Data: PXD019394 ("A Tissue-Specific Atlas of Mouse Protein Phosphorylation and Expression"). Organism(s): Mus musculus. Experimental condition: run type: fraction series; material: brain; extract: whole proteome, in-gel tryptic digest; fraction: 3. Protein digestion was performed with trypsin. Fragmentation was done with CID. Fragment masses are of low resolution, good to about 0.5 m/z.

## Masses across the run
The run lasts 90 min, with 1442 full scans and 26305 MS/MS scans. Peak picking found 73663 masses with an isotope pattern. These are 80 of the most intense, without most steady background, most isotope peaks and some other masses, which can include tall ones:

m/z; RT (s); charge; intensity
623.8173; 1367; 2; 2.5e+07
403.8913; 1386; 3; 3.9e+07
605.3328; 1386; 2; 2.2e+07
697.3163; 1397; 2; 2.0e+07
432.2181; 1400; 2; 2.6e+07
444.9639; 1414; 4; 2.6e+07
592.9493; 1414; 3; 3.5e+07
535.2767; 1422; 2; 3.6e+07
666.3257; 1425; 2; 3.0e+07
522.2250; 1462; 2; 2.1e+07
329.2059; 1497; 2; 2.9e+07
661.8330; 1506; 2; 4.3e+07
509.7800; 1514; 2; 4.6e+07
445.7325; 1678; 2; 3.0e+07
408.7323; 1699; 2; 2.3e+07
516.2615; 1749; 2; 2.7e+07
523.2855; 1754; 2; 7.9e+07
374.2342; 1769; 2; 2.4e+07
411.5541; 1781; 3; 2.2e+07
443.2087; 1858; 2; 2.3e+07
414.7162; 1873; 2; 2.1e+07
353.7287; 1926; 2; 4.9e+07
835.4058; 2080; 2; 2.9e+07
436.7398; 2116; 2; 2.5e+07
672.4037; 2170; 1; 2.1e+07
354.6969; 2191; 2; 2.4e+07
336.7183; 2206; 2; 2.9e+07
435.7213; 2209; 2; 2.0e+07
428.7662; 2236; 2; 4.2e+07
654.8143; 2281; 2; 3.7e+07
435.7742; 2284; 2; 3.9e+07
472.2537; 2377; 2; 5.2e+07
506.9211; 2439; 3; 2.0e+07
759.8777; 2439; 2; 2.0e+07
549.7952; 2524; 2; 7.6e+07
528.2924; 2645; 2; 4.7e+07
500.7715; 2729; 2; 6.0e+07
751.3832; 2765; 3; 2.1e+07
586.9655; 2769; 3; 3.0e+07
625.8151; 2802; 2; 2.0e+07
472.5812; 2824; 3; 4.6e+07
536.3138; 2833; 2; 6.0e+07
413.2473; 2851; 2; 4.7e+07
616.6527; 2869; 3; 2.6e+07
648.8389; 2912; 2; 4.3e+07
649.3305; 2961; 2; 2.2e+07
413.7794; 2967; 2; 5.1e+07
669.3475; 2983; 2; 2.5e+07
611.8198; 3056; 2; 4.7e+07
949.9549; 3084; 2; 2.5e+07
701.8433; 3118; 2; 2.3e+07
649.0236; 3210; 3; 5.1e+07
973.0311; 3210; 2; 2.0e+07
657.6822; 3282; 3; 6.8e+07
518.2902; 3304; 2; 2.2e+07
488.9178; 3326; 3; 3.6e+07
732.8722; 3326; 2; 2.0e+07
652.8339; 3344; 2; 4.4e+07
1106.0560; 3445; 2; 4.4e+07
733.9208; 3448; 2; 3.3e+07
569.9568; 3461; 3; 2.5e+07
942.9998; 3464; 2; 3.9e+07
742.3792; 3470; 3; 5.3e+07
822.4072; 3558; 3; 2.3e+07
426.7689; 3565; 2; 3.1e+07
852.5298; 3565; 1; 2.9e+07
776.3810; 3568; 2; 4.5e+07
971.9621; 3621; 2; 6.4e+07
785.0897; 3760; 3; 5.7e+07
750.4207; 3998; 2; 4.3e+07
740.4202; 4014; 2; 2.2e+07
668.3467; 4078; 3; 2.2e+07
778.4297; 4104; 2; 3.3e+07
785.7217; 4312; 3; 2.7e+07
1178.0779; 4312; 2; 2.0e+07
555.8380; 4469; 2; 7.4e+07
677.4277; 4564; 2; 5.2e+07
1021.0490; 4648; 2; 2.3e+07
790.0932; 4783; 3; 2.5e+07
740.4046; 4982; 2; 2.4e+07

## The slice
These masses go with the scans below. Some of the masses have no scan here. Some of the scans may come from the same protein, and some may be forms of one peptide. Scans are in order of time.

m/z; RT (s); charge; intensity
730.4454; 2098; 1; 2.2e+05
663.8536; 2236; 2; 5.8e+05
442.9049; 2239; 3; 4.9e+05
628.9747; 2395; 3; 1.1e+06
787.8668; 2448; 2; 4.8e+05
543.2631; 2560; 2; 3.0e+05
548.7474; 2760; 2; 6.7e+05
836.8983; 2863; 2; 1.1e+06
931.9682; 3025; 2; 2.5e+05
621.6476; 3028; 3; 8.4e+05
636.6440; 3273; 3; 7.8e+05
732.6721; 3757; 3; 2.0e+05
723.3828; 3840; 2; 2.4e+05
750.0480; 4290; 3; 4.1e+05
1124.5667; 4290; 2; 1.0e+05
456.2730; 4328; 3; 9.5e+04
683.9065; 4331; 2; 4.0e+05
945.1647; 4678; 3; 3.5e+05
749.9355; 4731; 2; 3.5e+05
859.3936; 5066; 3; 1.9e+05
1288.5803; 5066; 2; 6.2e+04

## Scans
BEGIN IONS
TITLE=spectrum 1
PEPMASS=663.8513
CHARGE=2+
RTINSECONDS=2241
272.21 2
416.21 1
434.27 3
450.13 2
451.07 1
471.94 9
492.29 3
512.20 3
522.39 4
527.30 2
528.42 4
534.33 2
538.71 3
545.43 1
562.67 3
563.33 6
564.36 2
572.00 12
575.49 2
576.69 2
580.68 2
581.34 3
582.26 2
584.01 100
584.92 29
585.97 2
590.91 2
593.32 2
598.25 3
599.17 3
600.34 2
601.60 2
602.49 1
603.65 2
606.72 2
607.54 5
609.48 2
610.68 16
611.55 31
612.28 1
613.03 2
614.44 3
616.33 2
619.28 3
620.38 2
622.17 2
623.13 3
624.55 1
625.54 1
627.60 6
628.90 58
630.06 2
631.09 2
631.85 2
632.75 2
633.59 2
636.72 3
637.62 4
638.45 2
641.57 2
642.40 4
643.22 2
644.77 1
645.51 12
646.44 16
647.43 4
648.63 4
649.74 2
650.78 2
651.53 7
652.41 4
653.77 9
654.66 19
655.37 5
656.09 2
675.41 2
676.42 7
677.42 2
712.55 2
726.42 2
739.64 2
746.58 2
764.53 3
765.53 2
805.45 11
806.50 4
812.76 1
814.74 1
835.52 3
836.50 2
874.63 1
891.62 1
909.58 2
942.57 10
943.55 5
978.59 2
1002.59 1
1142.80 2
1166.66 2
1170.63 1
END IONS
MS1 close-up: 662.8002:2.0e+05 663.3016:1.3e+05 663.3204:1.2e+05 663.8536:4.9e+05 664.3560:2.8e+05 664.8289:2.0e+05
Annotation:
- 492.29: y4
- 563.33: y5
- 676.42: y6
- 805.45: y7
- 942.57: y8
- 471.94: y8²⁺
- 528.42: y9²⁺
- 572.00: y10²⁺
- 522.39: b5
- 651.53: b6
- 764.53: b7
- 835.52: b8
- 654.66: parent-H2O²⁺
- 564.36: y5 isotope
- 652.41: b6 isotope
- 677.42: y6 isotope
- 806.50: y7 isotope
- 836.50: b8 isotope
- 943.55: y8 isotope
First choice: IASLHELASTER [almost certain]
From: Alsin (Als2, Q920R0)

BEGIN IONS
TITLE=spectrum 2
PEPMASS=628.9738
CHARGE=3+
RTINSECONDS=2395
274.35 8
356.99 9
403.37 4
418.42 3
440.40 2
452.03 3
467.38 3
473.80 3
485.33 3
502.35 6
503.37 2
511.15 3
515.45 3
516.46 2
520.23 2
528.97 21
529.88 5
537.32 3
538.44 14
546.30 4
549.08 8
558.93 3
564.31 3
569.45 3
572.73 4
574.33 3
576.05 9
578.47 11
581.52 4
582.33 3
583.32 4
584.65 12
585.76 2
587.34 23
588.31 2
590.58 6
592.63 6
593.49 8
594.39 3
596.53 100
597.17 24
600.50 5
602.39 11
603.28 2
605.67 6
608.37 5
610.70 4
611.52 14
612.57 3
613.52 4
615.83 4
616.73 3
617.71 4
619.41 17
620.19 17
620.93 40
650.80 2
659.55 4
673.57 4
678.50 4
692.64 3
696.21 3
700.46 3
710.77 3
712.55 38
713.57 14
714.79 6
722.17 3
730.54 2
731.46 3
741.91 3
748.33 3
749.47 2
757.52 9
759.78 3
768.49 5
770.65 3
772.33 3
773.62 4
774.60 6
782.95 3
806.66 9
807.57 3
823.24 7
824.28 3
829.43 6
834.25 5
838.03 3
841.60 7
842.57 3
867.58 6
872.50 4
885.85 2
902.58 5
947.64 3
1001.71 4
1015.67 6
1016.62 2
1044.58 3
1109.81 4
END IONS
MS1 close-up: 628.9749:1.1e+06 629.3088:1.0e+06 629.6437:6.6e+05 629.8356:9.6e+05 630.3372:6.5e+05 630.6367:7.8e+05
Annotation: none made
First choice: none found

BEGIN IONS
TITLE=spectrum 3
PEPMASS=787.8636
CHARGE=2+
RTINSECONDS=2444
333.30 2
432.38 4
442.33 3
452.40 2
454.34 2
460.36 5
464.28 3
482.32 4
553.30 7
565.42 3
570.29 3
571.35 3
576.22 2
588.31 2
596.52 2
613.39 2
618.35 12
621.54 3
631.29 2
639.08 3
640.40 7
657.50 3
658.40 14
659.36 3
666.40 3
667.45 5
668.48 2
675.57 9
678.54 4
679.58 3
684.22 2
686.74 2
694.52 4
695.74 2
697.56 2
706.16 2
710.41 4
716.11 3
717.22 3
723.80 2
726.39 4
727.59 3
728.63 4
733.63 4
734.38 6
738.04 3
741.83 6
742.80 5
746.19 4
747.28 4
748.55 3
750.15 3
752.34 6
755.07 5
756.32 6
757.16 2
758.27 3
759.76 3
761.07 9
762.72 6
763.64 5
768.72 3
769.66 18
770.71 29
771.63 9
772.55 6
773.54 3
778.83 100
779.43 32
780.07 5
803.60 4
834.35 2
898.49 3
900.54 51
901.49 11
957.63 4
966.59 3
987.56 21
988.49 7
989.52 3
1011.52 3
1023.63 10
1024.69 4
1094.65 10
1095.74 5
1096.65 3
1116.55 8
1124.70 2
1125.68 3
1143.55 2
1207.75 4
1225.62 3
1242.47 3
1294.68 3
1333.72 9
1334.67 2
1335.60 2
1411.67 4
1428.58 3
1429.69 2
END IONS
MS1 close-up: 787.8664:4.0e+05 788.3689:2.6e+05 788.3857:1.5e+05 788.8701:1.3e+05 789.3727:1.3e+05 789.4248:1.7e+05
Annotation:
- 333.30: y2
- 432.38: y3
- 618.35: y5
- 803.60: y7
- 900.54: y8
- 987.56: y9
- 1116.55: y10
- 1333.72: y12
- 588.31: b5
- 675.57: b6
- 957.63: b9
- 1143.55: b11
- 1242.47: b12
- 442.33: b4-NH3
- 570.29: b5-H2O
- 571.35: b5-NH3
- 658.40: b6-NH3
- 1225.62: b12-NH3
- 1411.67: b13-NH3
- 778.83: parent-H2O²⁺
- 659.36: b6-NH3 isotope
- 901.49: y8 isotope
- 988.49: y9 isotope
- 1334.67: y12 isotope
First choice: QLGC[+57.0215]ESPGQGEVWK [almost certain]
From: Alsin (Als2, Q920R0)

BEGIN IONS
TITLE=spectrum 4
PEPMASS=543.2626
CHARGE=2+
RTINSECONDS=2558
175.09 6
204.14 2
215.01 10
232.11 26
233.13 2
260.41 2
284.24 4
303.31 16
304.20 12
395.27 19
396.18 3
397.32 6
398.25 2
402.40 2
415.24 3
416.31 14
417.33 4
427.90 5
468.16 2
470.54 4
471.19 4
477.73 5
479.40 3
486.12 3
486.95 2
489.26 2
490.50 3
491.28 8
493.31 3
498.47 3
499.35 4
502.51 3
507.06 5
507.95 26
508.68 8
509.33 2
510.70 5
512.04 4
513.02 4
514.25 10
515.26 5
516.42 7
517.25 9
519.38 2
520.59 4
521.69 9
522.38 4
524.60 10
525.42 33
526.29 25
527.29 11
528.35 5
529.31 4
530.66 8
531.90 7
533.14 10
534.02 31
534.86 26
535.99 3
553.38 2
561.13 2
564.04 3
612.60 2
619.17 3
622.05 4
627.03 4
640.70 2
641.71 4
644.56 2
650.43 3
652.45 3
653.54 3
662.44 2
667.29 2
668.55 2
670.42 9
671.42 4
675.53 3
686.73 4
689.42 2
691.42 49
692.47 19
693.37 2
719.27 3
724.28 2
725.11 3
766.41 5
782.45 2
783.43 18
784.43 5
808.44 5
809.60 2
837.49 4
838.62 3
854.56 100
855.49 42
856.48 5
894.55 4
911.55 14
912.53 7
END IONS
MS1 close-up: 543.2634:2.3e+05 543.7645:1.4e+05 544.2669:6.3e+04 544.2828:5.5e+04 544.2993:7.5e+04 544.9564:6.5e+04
Annotation:
- 303.31: y2
- 416.31: y3
- 691.42: y5
- 854.56: y6
- 507.95: y7²⁺
- 232.11: b2
- 395.27: b3
- 670.42: b5
- 783.43: b6
- 911.55: b7
- 837.49: y6-NH3
- 652.45: b5-H2O
- 766.41: b6-NH3
- 894.55: b7-NH3
- 204.14: a2
- 534.02: parent-H2O²⁺
- 396.18: b3 isotope
- 417.33: y3 isotope
- 671.42: b5 isotope
- 692.47: y5 isotope
- 784.43: b6 isotope
- 855.49: y6 isotope
- 912.53: b7 isotope
First choice: AC[+57.0215]YFQIQR [almost certain]
From: Alsin (Als2, Q920R0)

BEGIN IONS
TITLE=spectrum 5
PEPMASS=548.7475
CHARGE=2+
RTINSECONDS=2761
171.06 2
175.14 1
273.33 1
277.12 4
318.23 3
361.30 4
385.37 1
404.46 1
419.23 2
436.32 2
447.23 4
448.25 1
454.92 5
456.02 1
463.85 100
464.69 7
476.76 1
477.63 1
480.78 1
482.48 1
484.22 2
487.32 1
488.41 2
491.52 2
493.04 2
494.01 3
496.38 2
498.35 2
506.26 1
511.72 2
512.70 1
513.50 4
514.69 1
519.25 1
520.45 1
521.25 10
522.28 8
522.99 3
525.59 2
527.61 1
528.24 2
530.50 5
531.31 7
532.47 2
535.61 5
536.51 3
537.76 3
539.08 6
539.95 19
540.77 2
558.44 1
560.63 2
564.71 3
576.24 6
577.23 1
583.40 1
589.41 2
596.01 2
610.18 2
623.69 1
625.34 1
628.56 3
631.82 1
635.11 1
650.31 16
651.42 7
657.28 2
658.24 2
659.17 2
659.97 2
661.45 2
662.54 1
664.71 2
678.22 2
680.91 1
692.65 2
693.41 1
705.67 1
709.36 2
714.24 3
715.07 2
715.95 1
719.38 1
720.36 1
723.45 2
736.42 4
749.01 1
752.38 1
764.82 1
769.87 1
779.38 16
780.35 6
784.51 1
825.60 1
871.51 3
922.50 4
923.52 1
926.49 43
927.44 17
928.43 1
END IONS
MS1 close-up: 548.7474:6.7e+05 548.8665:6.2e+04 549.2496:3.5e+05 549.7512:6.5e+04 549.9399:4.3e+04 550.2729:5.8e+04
Annotation:
- 361.30: y2
- 521.25: y3
- 650.31: y4
- 779.38: y5
- 926.49: y6
- 463.85: y6²⁺
- 318.23: b3
- 447.23: b4
- 576.24: b5
- 736.42: b6
- 922.50: b7
- 539.95: parent-H2O²⁺
- 448.25: b4 isotope
- 577.23: b5 isotope
- 651.42: y4 isotope
- 780.35: y5 isotope
- 923.52: b7 isotope
- 927.44: y6 isotope
First choice: AVFEEC[+57.0215]WR [almost certain]
From: Alsin (Als2, Q920R0)

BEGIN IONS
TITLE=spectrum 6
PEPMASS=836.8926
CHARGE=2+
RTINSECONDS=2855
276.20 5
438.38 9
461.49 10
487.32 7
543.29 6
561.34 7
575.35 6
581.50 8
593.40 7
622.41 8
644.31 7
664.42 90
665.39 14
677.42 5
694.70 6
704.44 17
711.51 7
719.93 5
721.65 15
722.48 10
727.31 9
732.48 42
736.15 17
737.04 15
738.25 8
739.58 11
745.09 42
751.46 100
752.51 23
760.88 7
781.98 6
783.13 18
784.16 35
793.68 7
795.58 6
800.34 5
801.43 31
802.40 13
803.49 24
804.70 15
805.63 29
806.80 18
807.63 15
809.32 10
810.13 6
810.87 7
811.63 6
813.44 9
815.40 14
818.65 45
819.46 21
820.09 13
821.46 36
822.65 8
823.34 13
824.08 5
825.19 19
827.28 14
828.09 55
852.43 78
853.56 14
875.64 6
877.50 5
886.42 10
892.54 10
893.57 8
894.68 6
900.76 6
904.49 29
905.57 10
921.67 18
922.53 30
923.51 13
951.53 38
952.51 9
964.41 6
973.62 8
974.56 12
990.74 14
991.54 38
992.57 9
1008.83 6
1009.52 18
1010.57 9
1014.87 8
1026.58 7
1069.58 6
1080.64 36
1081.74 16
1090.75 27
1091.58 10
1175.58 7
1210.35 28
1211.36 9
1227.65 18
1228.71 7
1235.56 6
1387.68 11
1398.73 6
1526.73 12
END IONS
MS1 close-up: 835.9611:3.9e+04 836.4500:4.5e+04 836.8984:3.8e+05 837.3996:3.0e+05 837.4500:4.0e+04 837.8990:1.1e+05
Annotation:
- 438.38: y3
- 664.42: y5
- 751.46: y6
- 852.43: y7
- 951.53: y8
- 1080.64: y9
- 1227.65: y10
- 1387.68: y11
- 745.09: y12²⁺
- 593.40: b5
- 821.46: b7
- 922.53: b8
- 1009.52: b9
- 1235.56: b11
- 1398.73: b12
- 1526.73: b13
- 575.35: b5-H2O
- 704.44: b6-H2O
- 803.49: b7-H2O
- 904.49: b8-H2O
- 991.54: b9-H2O
- 828.09: parent-H2O²⁺
- 665.39: y5 isotope
- 752.51: y6 isotope
- 822.65: b7 isotope
- 853.56: y7 isotope
- 905.57: b8-H2O isotope
- 923.51: b8 isotope
- 952.51: y8 isotope
- 992.57: b9-H2O isotope
- 1010.57: b9 isotope
- 1081.74: y9 isotope
- 1228.71: y10 isotope
First choice: LATC[+57.0215]FEVTSPEYQK [highly likely]
From: Alsin (Als2, Q920R0)

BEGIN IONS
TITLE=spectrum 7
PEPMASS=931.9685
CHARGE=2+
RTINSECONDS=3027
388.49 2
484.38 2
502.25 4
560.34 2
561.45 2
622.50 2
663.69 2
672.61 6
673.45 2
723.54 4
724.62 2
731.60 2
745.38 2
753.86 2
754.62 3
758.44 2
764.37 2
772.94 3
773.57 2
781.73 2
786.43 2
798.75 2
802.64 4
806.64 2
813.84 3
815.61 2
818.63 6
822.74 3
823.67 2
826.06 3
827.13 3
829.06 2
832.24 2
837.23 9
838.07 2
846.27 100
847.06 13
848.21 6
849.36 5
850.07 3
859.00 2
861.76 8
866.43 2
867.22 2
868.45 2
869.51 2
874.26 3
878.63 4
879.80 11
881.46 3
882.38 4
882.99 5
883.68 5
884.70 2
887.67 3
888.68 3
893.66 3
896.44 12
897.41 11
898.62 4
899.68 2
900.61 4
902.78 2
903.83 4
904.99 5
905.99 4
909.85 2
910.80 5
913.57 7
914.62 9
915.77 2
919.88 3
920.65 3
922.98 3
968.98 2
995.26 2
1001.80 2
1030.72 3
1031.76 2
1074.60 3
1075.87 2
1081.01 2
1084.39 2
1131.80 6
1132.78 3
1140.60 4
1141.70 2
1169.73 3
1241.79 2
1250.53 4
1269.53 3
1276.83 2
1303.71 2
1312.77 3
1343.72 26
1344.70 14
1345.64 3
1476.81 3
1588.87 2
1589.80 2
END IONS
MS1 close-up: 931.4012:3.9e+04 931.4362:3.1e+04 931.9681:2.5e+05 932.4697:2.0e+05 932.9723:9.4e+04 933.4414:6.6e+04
Annotation:
- 723.54: y6
- 822.74: y7
- 893.66: y8
- 1030.72: y9
- 1131.80: y10
- 1343.72: y12
- 846.27: y15²⁺
- 1140.60: b11
- 1241.79: b12
- 1312.77: b13
- 837.23: y15-H2O²⁺
- 502.25: b5-H2O
- 724.62: y6 isotope
- 823.67: y7 isotope
- 1031.76: y9 isotope
- 1132.78: y10 isotope
- 1141.70: b11 isotope
- 1344.70: y12 isotope
First choice: TAPSYPDTHAVTAYLQK [almost certain]
From: Alsin (Als2, Q920R0)

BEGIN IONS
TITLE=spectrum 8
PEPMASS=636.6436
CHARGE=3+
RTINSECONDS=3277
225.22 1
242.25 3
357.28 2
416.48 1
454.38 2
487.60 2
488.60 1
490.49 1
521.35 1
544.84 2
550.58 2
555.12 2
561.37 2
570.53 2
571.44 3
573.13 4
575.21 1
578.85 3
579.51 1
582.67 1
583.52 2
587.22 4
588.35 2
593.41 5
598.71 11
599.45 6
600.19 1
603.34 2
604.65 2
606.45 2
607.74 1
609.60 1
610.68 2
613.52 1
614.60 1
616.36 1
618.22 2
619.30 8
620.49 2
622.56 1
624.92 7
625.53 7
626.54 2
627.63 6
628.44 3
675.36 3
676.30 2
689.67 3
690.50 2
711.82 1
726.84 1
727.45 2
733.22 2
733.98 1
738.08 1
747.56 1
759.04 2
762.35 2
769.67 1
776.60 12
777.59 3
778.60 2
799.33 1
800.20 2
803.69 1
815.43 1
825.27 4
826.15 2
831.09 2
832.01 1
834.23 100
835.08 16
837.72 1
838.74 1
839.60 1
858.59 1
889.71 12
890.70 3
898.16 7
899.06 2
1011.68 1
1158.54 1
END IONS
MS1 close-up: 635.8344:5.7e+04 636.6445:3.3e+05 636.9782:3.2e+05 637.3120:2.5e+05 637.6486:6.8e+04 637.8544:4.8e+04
Annotation:
- 689.67: y12²⁺
- 776.60: y14²⁺
- 834.23: y15²⁺
- 898.16: y16²⁺
- 242.25: b2
First choice: LQDSSSC[+57.0215]YESLALHLGK [almost certain]
From: Alsin (Als2, Q920R0)

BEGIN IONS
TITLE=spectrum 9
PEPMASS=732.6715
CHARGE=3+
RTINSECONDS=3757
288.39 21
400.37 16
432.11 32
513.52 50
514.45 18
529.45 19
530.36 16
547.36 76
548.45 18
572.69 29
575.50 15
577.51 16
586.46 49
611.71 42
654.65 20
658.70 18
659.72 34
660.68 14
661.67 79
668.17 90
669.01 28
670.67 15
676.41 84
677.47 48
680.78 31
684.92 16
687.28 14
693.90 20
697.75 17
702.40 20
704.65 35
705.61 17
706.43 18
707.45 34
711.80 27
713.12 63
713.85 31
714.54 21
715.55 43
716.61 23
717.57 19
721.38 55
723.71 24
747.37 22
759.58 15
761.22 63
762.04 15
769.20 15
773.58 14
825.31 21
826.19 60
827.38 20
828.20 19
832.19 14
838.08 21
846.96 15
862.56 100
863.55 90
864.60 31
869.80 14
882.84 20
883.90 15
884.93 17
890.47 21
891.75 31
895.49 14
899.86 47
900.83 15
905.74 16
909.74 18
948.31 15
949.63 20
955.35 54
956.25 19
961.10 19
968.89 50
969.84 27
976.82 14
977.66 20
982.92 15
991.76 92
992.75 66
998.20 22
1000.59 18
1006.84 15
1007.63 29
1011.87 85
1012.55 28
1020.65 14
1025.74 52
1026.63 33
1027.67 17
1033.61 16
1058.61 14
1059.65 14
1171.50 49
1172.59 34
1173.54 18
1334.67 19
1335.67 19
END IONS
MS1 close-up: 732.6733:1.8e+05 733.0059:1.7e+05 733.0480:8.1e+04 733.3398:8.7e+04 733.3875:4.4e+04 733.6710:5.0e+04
Annotation:
- 288.39: y2
- 547.36: y4
- 676.41: y5
- 862.56: y6
- 1025.74: y7
- 513.52: y7²⁺
- 891.75: y13²⁺
- 1006.84: y15²⁺
- 1058.61: b9
- 1171.50: b10
- 586.46: b10²⁺
- 1334.67: b11
- 668.17: b11²⁺
- 761.22: b12²⁺
- 905.74: b14²⁺
- 955.35: b15²⁺
- 1011.87: b16²⁺
- 548.45: y4 isotope
- 677.47: y5 isotope
- 1026.63: y7 isotope
- 1172.59: b10 isotope
- 1335.67: b11 isotope
First choice: ALDNDREEDIYWEC[+57.0215]VLR [almost certain]
From: Alsin (Als2, Q920R0)

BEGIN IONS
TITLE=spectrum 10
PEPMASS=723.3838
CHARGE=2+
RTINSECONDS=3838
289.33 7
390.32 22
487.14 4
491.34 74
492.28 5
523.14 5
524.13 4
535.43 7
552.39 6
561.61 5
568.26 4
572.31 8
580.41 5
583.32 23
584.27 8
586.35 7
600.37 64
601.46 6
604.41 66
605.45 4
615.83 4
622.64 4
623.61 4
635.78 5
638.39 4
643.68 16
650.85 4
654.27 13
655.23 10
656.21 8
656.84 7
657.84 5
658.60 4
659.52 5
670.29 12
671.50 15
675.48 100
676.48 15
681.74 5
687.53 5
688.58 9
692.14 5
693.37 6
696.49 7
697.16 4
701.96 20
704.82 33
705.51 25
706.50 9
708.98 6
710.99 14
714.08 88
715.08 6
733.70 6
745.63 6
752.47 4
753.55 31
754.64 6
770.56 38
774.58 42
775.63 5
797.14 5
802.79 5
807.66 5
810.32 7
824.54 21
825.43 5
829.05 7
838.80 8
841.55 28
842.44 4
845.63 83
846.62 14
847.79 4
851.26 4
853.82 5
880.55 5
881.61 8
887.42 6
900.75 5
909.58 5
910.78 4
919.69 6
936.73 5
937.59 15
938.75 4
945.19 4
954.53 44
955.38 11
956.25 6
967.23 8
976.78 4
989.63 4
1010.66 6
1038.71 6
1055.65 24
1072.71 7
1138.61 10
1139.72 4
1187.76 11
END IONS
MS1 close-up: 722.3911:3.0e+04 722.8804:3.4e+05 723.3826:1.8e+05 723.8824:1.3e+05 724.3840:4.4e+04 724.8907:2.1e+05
Annotation:
- 289.33: y2
- 390.32: y3
- 491.34: y4
- 604.41: y5
- 675.48: y6
- 774.58: y7
- 845.63: y8
- 1072.71: y10
- 1187.76: y11
- 600.37: b5
- 671.50: b6
- 770.56: b7
- 841.55: b8
- 954.53: b9
- 1055.65: b10
- 583.32: b5-NH3
- 752.47: b7-H2O
- 824.54: b8-NH3
- 937.59: b9-NH3
- 1038.71: b10-NH3
- 1138.61: b11-H2O
- 572.31: a5
- 714.08: parent-H2O²⁺
- 492.28: y4 isotope
- 584.27: b5-NH3 isotope
- 601.46: b5 isotope
- 605.45: y5 isotope
- 676.48: y6 isotope
- 775.63: y7 isotope
- 825.43: b8-NH3 isotope
- 842.44: b8 isotope
- 846.62: y8 isotope
- 938.75: b9-NH3 isotope
- 955.38: b9 isotope
First choice: AWDNIAVALTTNR as its M+1 isotope [almost certain]
From: Alsin (Als2, Q920R0)

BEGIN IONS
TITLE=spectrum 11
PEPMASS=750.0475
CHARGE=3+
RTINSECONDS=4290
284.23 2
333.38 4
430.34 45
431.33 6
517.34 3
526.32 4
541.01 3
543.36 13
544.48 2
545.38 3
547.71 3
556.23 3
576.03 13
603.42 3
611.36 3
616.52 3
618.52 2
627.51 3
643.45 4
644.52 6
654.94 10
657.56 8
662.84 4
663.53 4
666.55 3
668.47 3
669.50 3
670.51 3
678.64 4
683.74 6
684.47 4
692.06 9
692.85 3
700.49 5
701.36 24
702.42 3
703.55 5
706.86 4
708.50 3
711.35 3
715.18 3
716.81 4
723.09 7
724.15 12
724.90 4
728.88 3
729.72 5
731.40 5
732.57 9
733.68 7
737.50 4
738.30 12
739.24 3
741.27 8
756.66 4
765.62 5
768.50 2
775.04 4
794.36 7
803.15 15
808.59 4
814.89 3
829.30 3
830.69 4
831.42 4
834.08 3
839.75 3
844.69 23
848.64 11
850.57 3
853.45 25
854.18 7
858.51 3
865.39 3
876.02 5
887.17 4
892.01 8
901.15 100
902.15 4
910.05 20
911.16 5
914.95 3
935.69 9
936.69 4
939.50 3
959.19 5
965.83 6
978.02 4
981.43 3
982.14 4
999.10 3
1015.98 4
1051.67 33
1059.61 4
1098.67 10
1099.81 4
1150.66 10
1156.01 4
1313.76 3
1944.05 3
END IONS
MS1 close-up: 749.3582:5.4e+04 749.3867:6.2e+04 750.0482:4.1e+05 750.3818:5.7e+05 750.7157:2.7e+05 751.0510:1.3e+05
Annotation:
- 333.38: y2
- 430.34: y3
- 543.36: y4
- 644.52: y5
- 848.64: y7
- 935.69: y8
- 1098.67: y9
- 978.02: y17²⁺
- 1150.66: b11
- 576.03: b11²⁺
- 1313.76: b12
- 657.56: b12²⁺
- 803.15: b15²⁺
- 853.45: b16²⁺
- 910.05: b17²⁺
- 654.94: y11-H2O²⁺
- 603.42: b6-H2O
- 732.57: b7-H2O
- 692.06: b13-H2O²⁺
- 844.69: b16-H2O²⁺
- 901.15: b17-H2O²⁺
- 1051.67: b10 or b19²⁺
- 431.33: y3 isotope
- 544.48: y4 isotope
- 936.69: y8 isotope
- 1099.81: y9 isotope
First choice: HGVLLTEDGEVYSFGTLPWK [almost certain]
From: Alsin (Als2, Q920R0)

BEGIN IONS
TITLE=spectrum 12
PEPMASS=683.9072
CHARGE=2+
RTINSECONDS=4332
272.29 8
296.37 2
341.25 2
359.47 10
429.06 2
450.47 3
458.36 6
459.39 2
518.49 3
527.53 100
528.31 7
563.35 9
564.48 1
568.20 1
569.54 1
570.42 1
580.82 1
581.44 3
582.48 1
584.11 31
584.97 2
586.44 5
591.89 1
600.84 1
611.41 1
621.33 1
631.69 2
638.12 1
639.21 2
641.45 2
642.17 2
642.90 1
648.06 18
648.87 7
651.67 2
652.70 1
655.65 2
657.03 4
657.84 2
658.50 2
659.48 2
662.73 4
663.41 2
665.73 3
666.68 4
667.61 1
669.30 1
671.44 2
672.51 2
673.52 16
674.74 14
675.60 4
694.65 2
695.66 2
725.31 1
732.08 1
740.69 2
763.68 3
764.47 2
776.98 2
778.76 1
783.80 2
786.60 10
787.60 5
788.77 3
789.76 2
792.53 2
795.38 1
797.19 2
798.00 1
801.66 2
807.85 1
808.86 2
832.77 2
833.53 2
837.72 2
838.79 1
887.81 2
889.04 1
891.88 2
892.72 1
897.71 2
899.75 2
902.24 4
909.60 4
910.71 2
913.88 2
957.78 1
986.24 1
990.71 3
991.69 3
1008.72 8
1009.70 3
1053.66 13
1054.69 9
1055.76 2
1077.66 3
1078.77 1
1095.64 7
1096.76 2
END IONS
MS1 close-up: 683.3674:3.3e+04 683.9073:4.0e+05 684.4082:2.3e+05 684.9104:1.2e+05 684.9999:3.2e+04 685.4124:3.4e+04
Annotation:
- 272.29: y2
- 359.47: y3
- 458.36: y4
- 586.44: y5
- 673.52: y6
- 786.60: y7
- 899.75: y8
- 1053.66: y10
- 527.53: y10²⁺
- 584.11: y11²⁺
- 581.44: b6
- 909.60: b9
- 1008.72: b10
- 1095.64: b11
- 563.35: b6-H2O
- 763.68: b8-H2O
- 990.71: b10-H2O
- 1077.66: b11-H2O
- 459.39: y4 isotope
- 564.48: b6-H2O isotope
- 582.48: b6 isotope
- 787.60: y7 isotope
- 910.71: b9 isotope
- 1009.70: b10 isotope
- 1054.69: y10 isotope
- 1096.76: b11 isotope
First choice: LSLPGLLSQVSPR [almost certain]
From: Alsin (Als2, Q920R0)

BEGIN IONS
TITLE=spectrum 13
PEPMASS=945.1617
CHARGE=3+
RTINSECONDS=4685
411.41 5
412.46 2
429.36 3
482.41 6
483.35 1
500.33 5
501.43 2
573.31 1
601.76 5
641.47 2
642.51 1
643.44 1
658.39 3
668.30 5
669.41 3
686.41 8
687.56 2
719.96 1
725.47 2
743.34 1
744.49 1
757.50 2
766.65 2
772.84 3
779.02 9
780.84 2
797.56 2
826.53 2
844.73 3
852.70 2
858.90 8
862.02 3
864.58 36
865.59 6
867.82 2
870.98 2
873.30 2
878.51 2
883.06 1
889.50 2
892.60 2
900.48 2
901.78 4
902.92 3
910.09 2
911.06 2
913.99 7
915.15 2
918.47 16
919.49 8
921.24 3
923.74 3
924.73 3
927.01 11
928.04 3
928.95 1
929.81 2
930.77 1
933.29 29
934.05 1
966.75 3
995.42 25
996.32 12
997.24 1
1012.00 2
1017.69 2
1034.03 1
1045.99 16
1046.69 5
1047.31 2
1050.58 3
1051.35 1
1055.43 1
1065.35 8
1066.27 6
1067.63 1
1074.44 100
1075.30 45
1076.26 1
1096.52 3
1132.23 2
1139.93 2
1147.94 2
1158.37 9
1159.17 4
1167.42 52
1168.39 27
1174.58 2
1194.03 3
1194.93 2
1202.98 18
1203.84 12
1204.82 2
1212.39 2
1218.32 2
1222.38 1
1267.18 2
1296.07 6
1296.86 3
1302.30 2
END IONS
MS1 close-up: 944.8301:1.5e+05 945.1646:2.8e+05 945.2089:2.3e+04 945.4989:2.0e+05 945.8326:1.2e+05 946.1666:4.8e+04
Annotation:
- 1046.69: y9
- 995.42: y18²⁺
- 1045.99: y19²⁺
- 1074.44: y20²⁺
- 779.02: y21³⁺
- 1202.98: y22²⁺
- 1296.07: y23²⁺
- 864.58: y23³⁺
- 429.36: b3
- 500.33: b4
- 686.41: b5
- 668.30: b5-H2O
- 1158.37: b21-H2O²⁺
- 1167.42: b21²⁺ or y21²⁺
- 501.43: b4 isotope
- 669.41: b5-H2O isotope
- 687.56: b5 isotope
First choice: EIWAWGTGC[+57.0215]QLGLITTTFPVTKPQ[+0.9840]K [more likely than not]
From: Alsin (Als2, Q920R0), if the peptide is right

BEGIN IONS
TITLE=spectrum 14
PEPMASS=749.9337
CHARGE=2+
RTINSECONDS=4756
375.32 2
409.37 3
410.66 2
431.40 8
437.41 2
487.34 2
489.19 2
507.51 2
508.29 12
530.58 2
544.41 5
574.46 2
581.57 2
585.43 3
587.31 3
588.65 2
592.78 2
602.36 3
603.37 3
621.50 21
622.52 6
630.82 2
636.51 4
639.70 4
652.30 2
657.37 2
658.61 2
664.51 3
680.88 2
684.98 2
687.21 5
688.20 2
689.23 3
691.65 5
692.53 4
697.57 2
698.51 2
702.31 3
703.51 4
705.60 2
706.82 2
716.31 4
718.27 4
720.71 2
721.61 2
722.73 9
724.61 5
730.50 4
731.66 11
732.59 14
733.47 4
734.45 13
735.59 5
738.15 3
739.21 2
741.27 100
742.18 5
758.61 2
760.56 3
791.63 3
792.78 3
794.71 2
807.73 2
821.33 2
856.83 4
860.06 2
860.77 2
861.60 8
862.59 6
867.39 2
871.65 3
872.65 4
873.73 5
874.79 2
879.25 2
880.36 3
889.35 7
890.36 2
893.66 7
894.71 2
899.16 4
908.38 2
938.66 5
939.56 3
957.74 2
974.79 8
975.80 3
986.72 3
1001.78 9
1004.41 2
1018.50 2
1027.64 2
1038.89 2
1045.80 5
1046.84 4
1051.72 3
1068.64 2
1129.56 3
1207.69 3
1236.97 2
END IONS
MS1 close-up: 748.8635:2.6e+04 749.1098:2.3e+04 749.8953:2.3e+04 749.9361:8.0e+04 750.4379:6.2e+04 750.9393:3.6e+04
Annotation:
- 431.40: y4
- 544.41: y5
- 691.65: y6
- 861.60: y8
- 974.79: y9
- 1045.80: y10
- 731.66: y7-NH3
- 957.74: y9-NH3
- 507.51: b5-H2O
- 508.29: b5-NH3
- 621.50: b6-NH3
- 734.45: b7-NH3
- 791.63: b8-NH3
- 938.66: b9-NH3
- 1051.72: b10-NH3
- 741.27: parent-H2O²⁺
- 622.52: b6-NH3 isotope
- 735.59: b7-NH3 isotope
- 939.56: b9-NH3 isotope
- 975.80: y9 isotope
- 1046.84: y10 isotope
First choice: QPDIALLGFLGVQK [highly likely]
From: Alsin (Als2, Q920R0)

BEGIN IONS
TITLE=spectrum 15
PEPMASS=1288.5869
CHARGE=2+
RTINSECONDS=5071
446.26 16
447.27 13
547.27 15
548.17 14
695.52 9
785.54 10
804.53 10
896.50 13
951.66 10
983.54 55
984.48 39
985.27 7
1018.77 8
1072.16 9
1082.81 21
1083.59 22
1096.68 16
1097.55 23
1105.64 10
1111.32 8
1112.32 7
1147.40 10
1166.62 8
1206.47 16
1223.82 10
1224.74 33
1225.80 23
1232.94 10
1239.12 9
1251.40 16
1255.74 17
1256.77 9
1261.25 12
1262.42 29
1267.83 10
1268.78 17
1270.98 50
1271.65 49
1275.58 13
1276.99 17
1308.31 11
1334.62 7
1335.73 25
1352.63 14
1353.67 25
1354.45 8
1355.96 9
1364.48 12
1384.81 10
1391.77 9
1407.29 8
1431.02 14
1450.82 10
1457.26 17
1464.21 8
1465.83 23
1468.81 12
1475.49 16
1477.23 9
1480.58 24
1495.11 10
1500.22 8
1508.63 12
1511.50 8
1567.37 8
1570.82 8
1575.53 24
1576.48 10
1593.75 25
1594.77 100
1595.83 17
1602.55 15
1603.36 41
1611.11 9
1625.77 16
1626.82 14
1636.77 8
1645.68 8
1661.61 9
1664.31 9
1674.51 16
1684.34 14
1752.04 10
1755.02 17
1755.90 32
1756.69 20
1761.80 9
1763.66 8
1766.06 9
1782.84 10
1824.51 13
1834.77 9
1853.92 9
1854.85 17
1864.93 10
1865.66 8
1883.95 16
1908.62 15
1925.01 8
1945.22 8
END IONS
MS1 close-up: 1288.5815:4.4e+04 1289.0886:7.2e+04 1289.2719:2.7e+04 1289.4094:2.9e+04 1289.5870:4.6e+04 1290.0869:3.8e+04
Annotation:
- 446.26: y4
- 896.50: y8
- 983.54: y9
- 1096.68: y10
- 1224.74: y11
- 1465.83: y13
- 1625.77: y14
- 1755.02: y15
- 1853.92: y16
- 1925.01: y17
- 951.66: b9
- 1111.32: b10
- 1480.58: b13
- 1593.75: b14
- 1206.47: b11-H2O
- 1864.93: b17-H2O
- 1083.59: a10
- 547.27: y5 or b5-H2O
- 804.53: b8-H2O or y14-H2O²⁺
- 1335.73: y12-NH3 or b12-NH3
- 1352.63: b12 or y12
- 984.48: y9 isotope
- 1225.80: y11 isotope
- 1626.82: y14 isotope
First choice: DAC[+57.0215]FASAVEC[+57.0215]LQQISTTFTPSDK [almost certain]
From: Alsin (Als2, Q920R0)

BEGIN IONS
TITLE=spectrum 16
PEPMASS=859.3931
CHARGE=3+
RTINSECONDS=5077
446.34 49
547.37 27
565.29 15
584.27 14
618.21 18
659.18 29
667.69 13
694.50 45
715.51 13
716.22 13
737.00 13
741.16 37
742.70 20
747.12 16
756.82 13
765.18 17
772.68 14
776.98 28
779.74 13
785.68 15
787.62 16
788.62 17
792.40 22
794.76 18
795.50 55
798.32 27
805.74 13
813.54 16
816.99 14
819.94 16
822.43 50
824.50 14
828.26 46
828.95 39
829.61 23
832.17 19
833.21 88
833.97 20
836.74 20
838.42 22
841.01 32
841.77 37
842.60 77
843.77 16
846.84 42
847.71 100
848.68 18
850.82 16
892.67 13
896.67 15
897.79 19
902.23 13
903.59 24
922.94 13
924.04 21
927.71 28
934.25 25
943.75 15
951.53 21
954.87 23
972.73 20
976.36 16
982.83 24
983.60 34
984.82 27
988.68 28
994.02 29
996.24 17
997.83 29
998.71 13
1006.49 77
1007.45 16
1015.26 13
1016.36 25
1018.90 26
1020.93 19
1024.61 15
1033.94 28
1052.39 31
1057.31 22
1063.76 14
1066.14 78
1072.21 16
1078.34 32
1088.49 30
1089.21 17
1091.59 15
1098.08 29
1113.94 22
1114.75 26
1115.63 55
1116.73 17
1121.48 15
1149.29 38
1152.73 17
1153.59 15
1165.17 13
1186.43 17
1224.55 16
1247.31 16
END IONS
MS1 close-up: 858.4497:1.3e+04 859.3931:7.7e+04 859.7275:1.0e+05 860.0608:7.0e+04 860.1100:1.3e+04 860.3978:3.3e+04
The same neutral mass as scan 15, at another charge and at about the same time. Shared peaks include that scan's b9, y4, y8 and y9.
Annotation:
- 446.34: y4
- 547.37: y5
- 694.50: y6
- 795.50: y7
- 896.67: y8
- 983.60: y9
- 813.54: y14²⁺
- 927.71: y16²⁺
- 1006.49: y18²⁺
- 1115.63: y20²⁺
- 565.29: b5
- 822.43: b8
- 951.53: b9
- 1224.55: b11
- 741.16: b13²⁺
- 841.01: b15²⁺
- 1066.14: b19²⁺
- 1114.75: b20²⁺
- 1149.29: b21-H2O²⁺
First choice: DAC[+57.0215]FASAVEC[+57.0215]LQQISTTFTPSDK [almost certain]
From: Alsin (Als2, Q920R0)

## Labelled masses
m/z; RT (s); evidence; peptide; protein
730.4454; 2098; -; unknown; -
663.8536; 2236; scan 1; IASLHELASTER; Als2
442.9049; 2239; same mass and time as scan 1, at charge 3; IASLHELASTER; Als2
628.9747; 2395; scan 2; unknown; -
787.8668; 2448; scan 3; QLGC[+57.0215]ESPGQGEVWK; Als2
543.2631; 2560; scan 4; AC[+57.0215]YFQIQR; Als2
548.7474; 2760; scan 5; AVFEEC[+57.0215]WR; Als2
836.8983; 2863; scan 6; LATC[+57.0215]FEVTSPEYQK; Als2
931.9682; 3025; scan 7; TAPSYPDTHAVTAYLQK; Als2
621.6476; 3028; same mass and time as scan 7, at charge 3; TAPSYPDTHAVTAYLQK; Als2
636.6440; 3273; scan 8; LQDSSSC[+57.0215]YESLALHLGK; Als2
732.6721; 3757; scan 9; ALDNDREEDIYWEC[+57.0215]VLR; Als2
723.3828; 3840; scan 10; AWDNIAVALTTNR as its M+1 isotope; Als2
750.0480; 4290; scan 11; HGVLLTEDGEVYSFGTLPWK; Als2
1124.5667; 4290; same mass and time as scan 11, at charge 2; HGVLLTEDGEVYSFGTLPWK; Als2
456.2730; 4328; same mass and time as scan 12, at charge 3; LSLPGLLSQVSPR; Als2
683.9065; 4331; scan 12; LSLPGLLSQVSPR; Als2
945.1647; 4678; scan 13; EIWAWGTGC[+57.0215]QLGLITTTFPVTKPQ[+0.9840]K (uncertain); Als2, if the peptide is right
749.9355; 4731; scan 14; QPDIALLGFLGVQK; Als2
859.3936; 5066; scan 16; DAC[+57.0215]FASAVEC[+57.0215]LQQISTTFTPSDK; Als2
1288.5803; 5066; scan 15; DAC[+57.0215]FASAVEC[+57.0215]LQQISTTFTPSDK; Als2

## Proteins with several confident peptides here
- Scans 1, 3, 4, 5, 6, 7, 8, 9, 10, 11, 12, 14, 15 and 16: 13 peptides of Alsin (Als2, Q920R0). These scans cover residues 52-71, 329-345, 476-488, 686-697, 848-878, 1289-1323, 1488-1504, 1508-1521, 1543-1565 and 1640-1647 of its 1651 residues. Scan 13 may belong here too.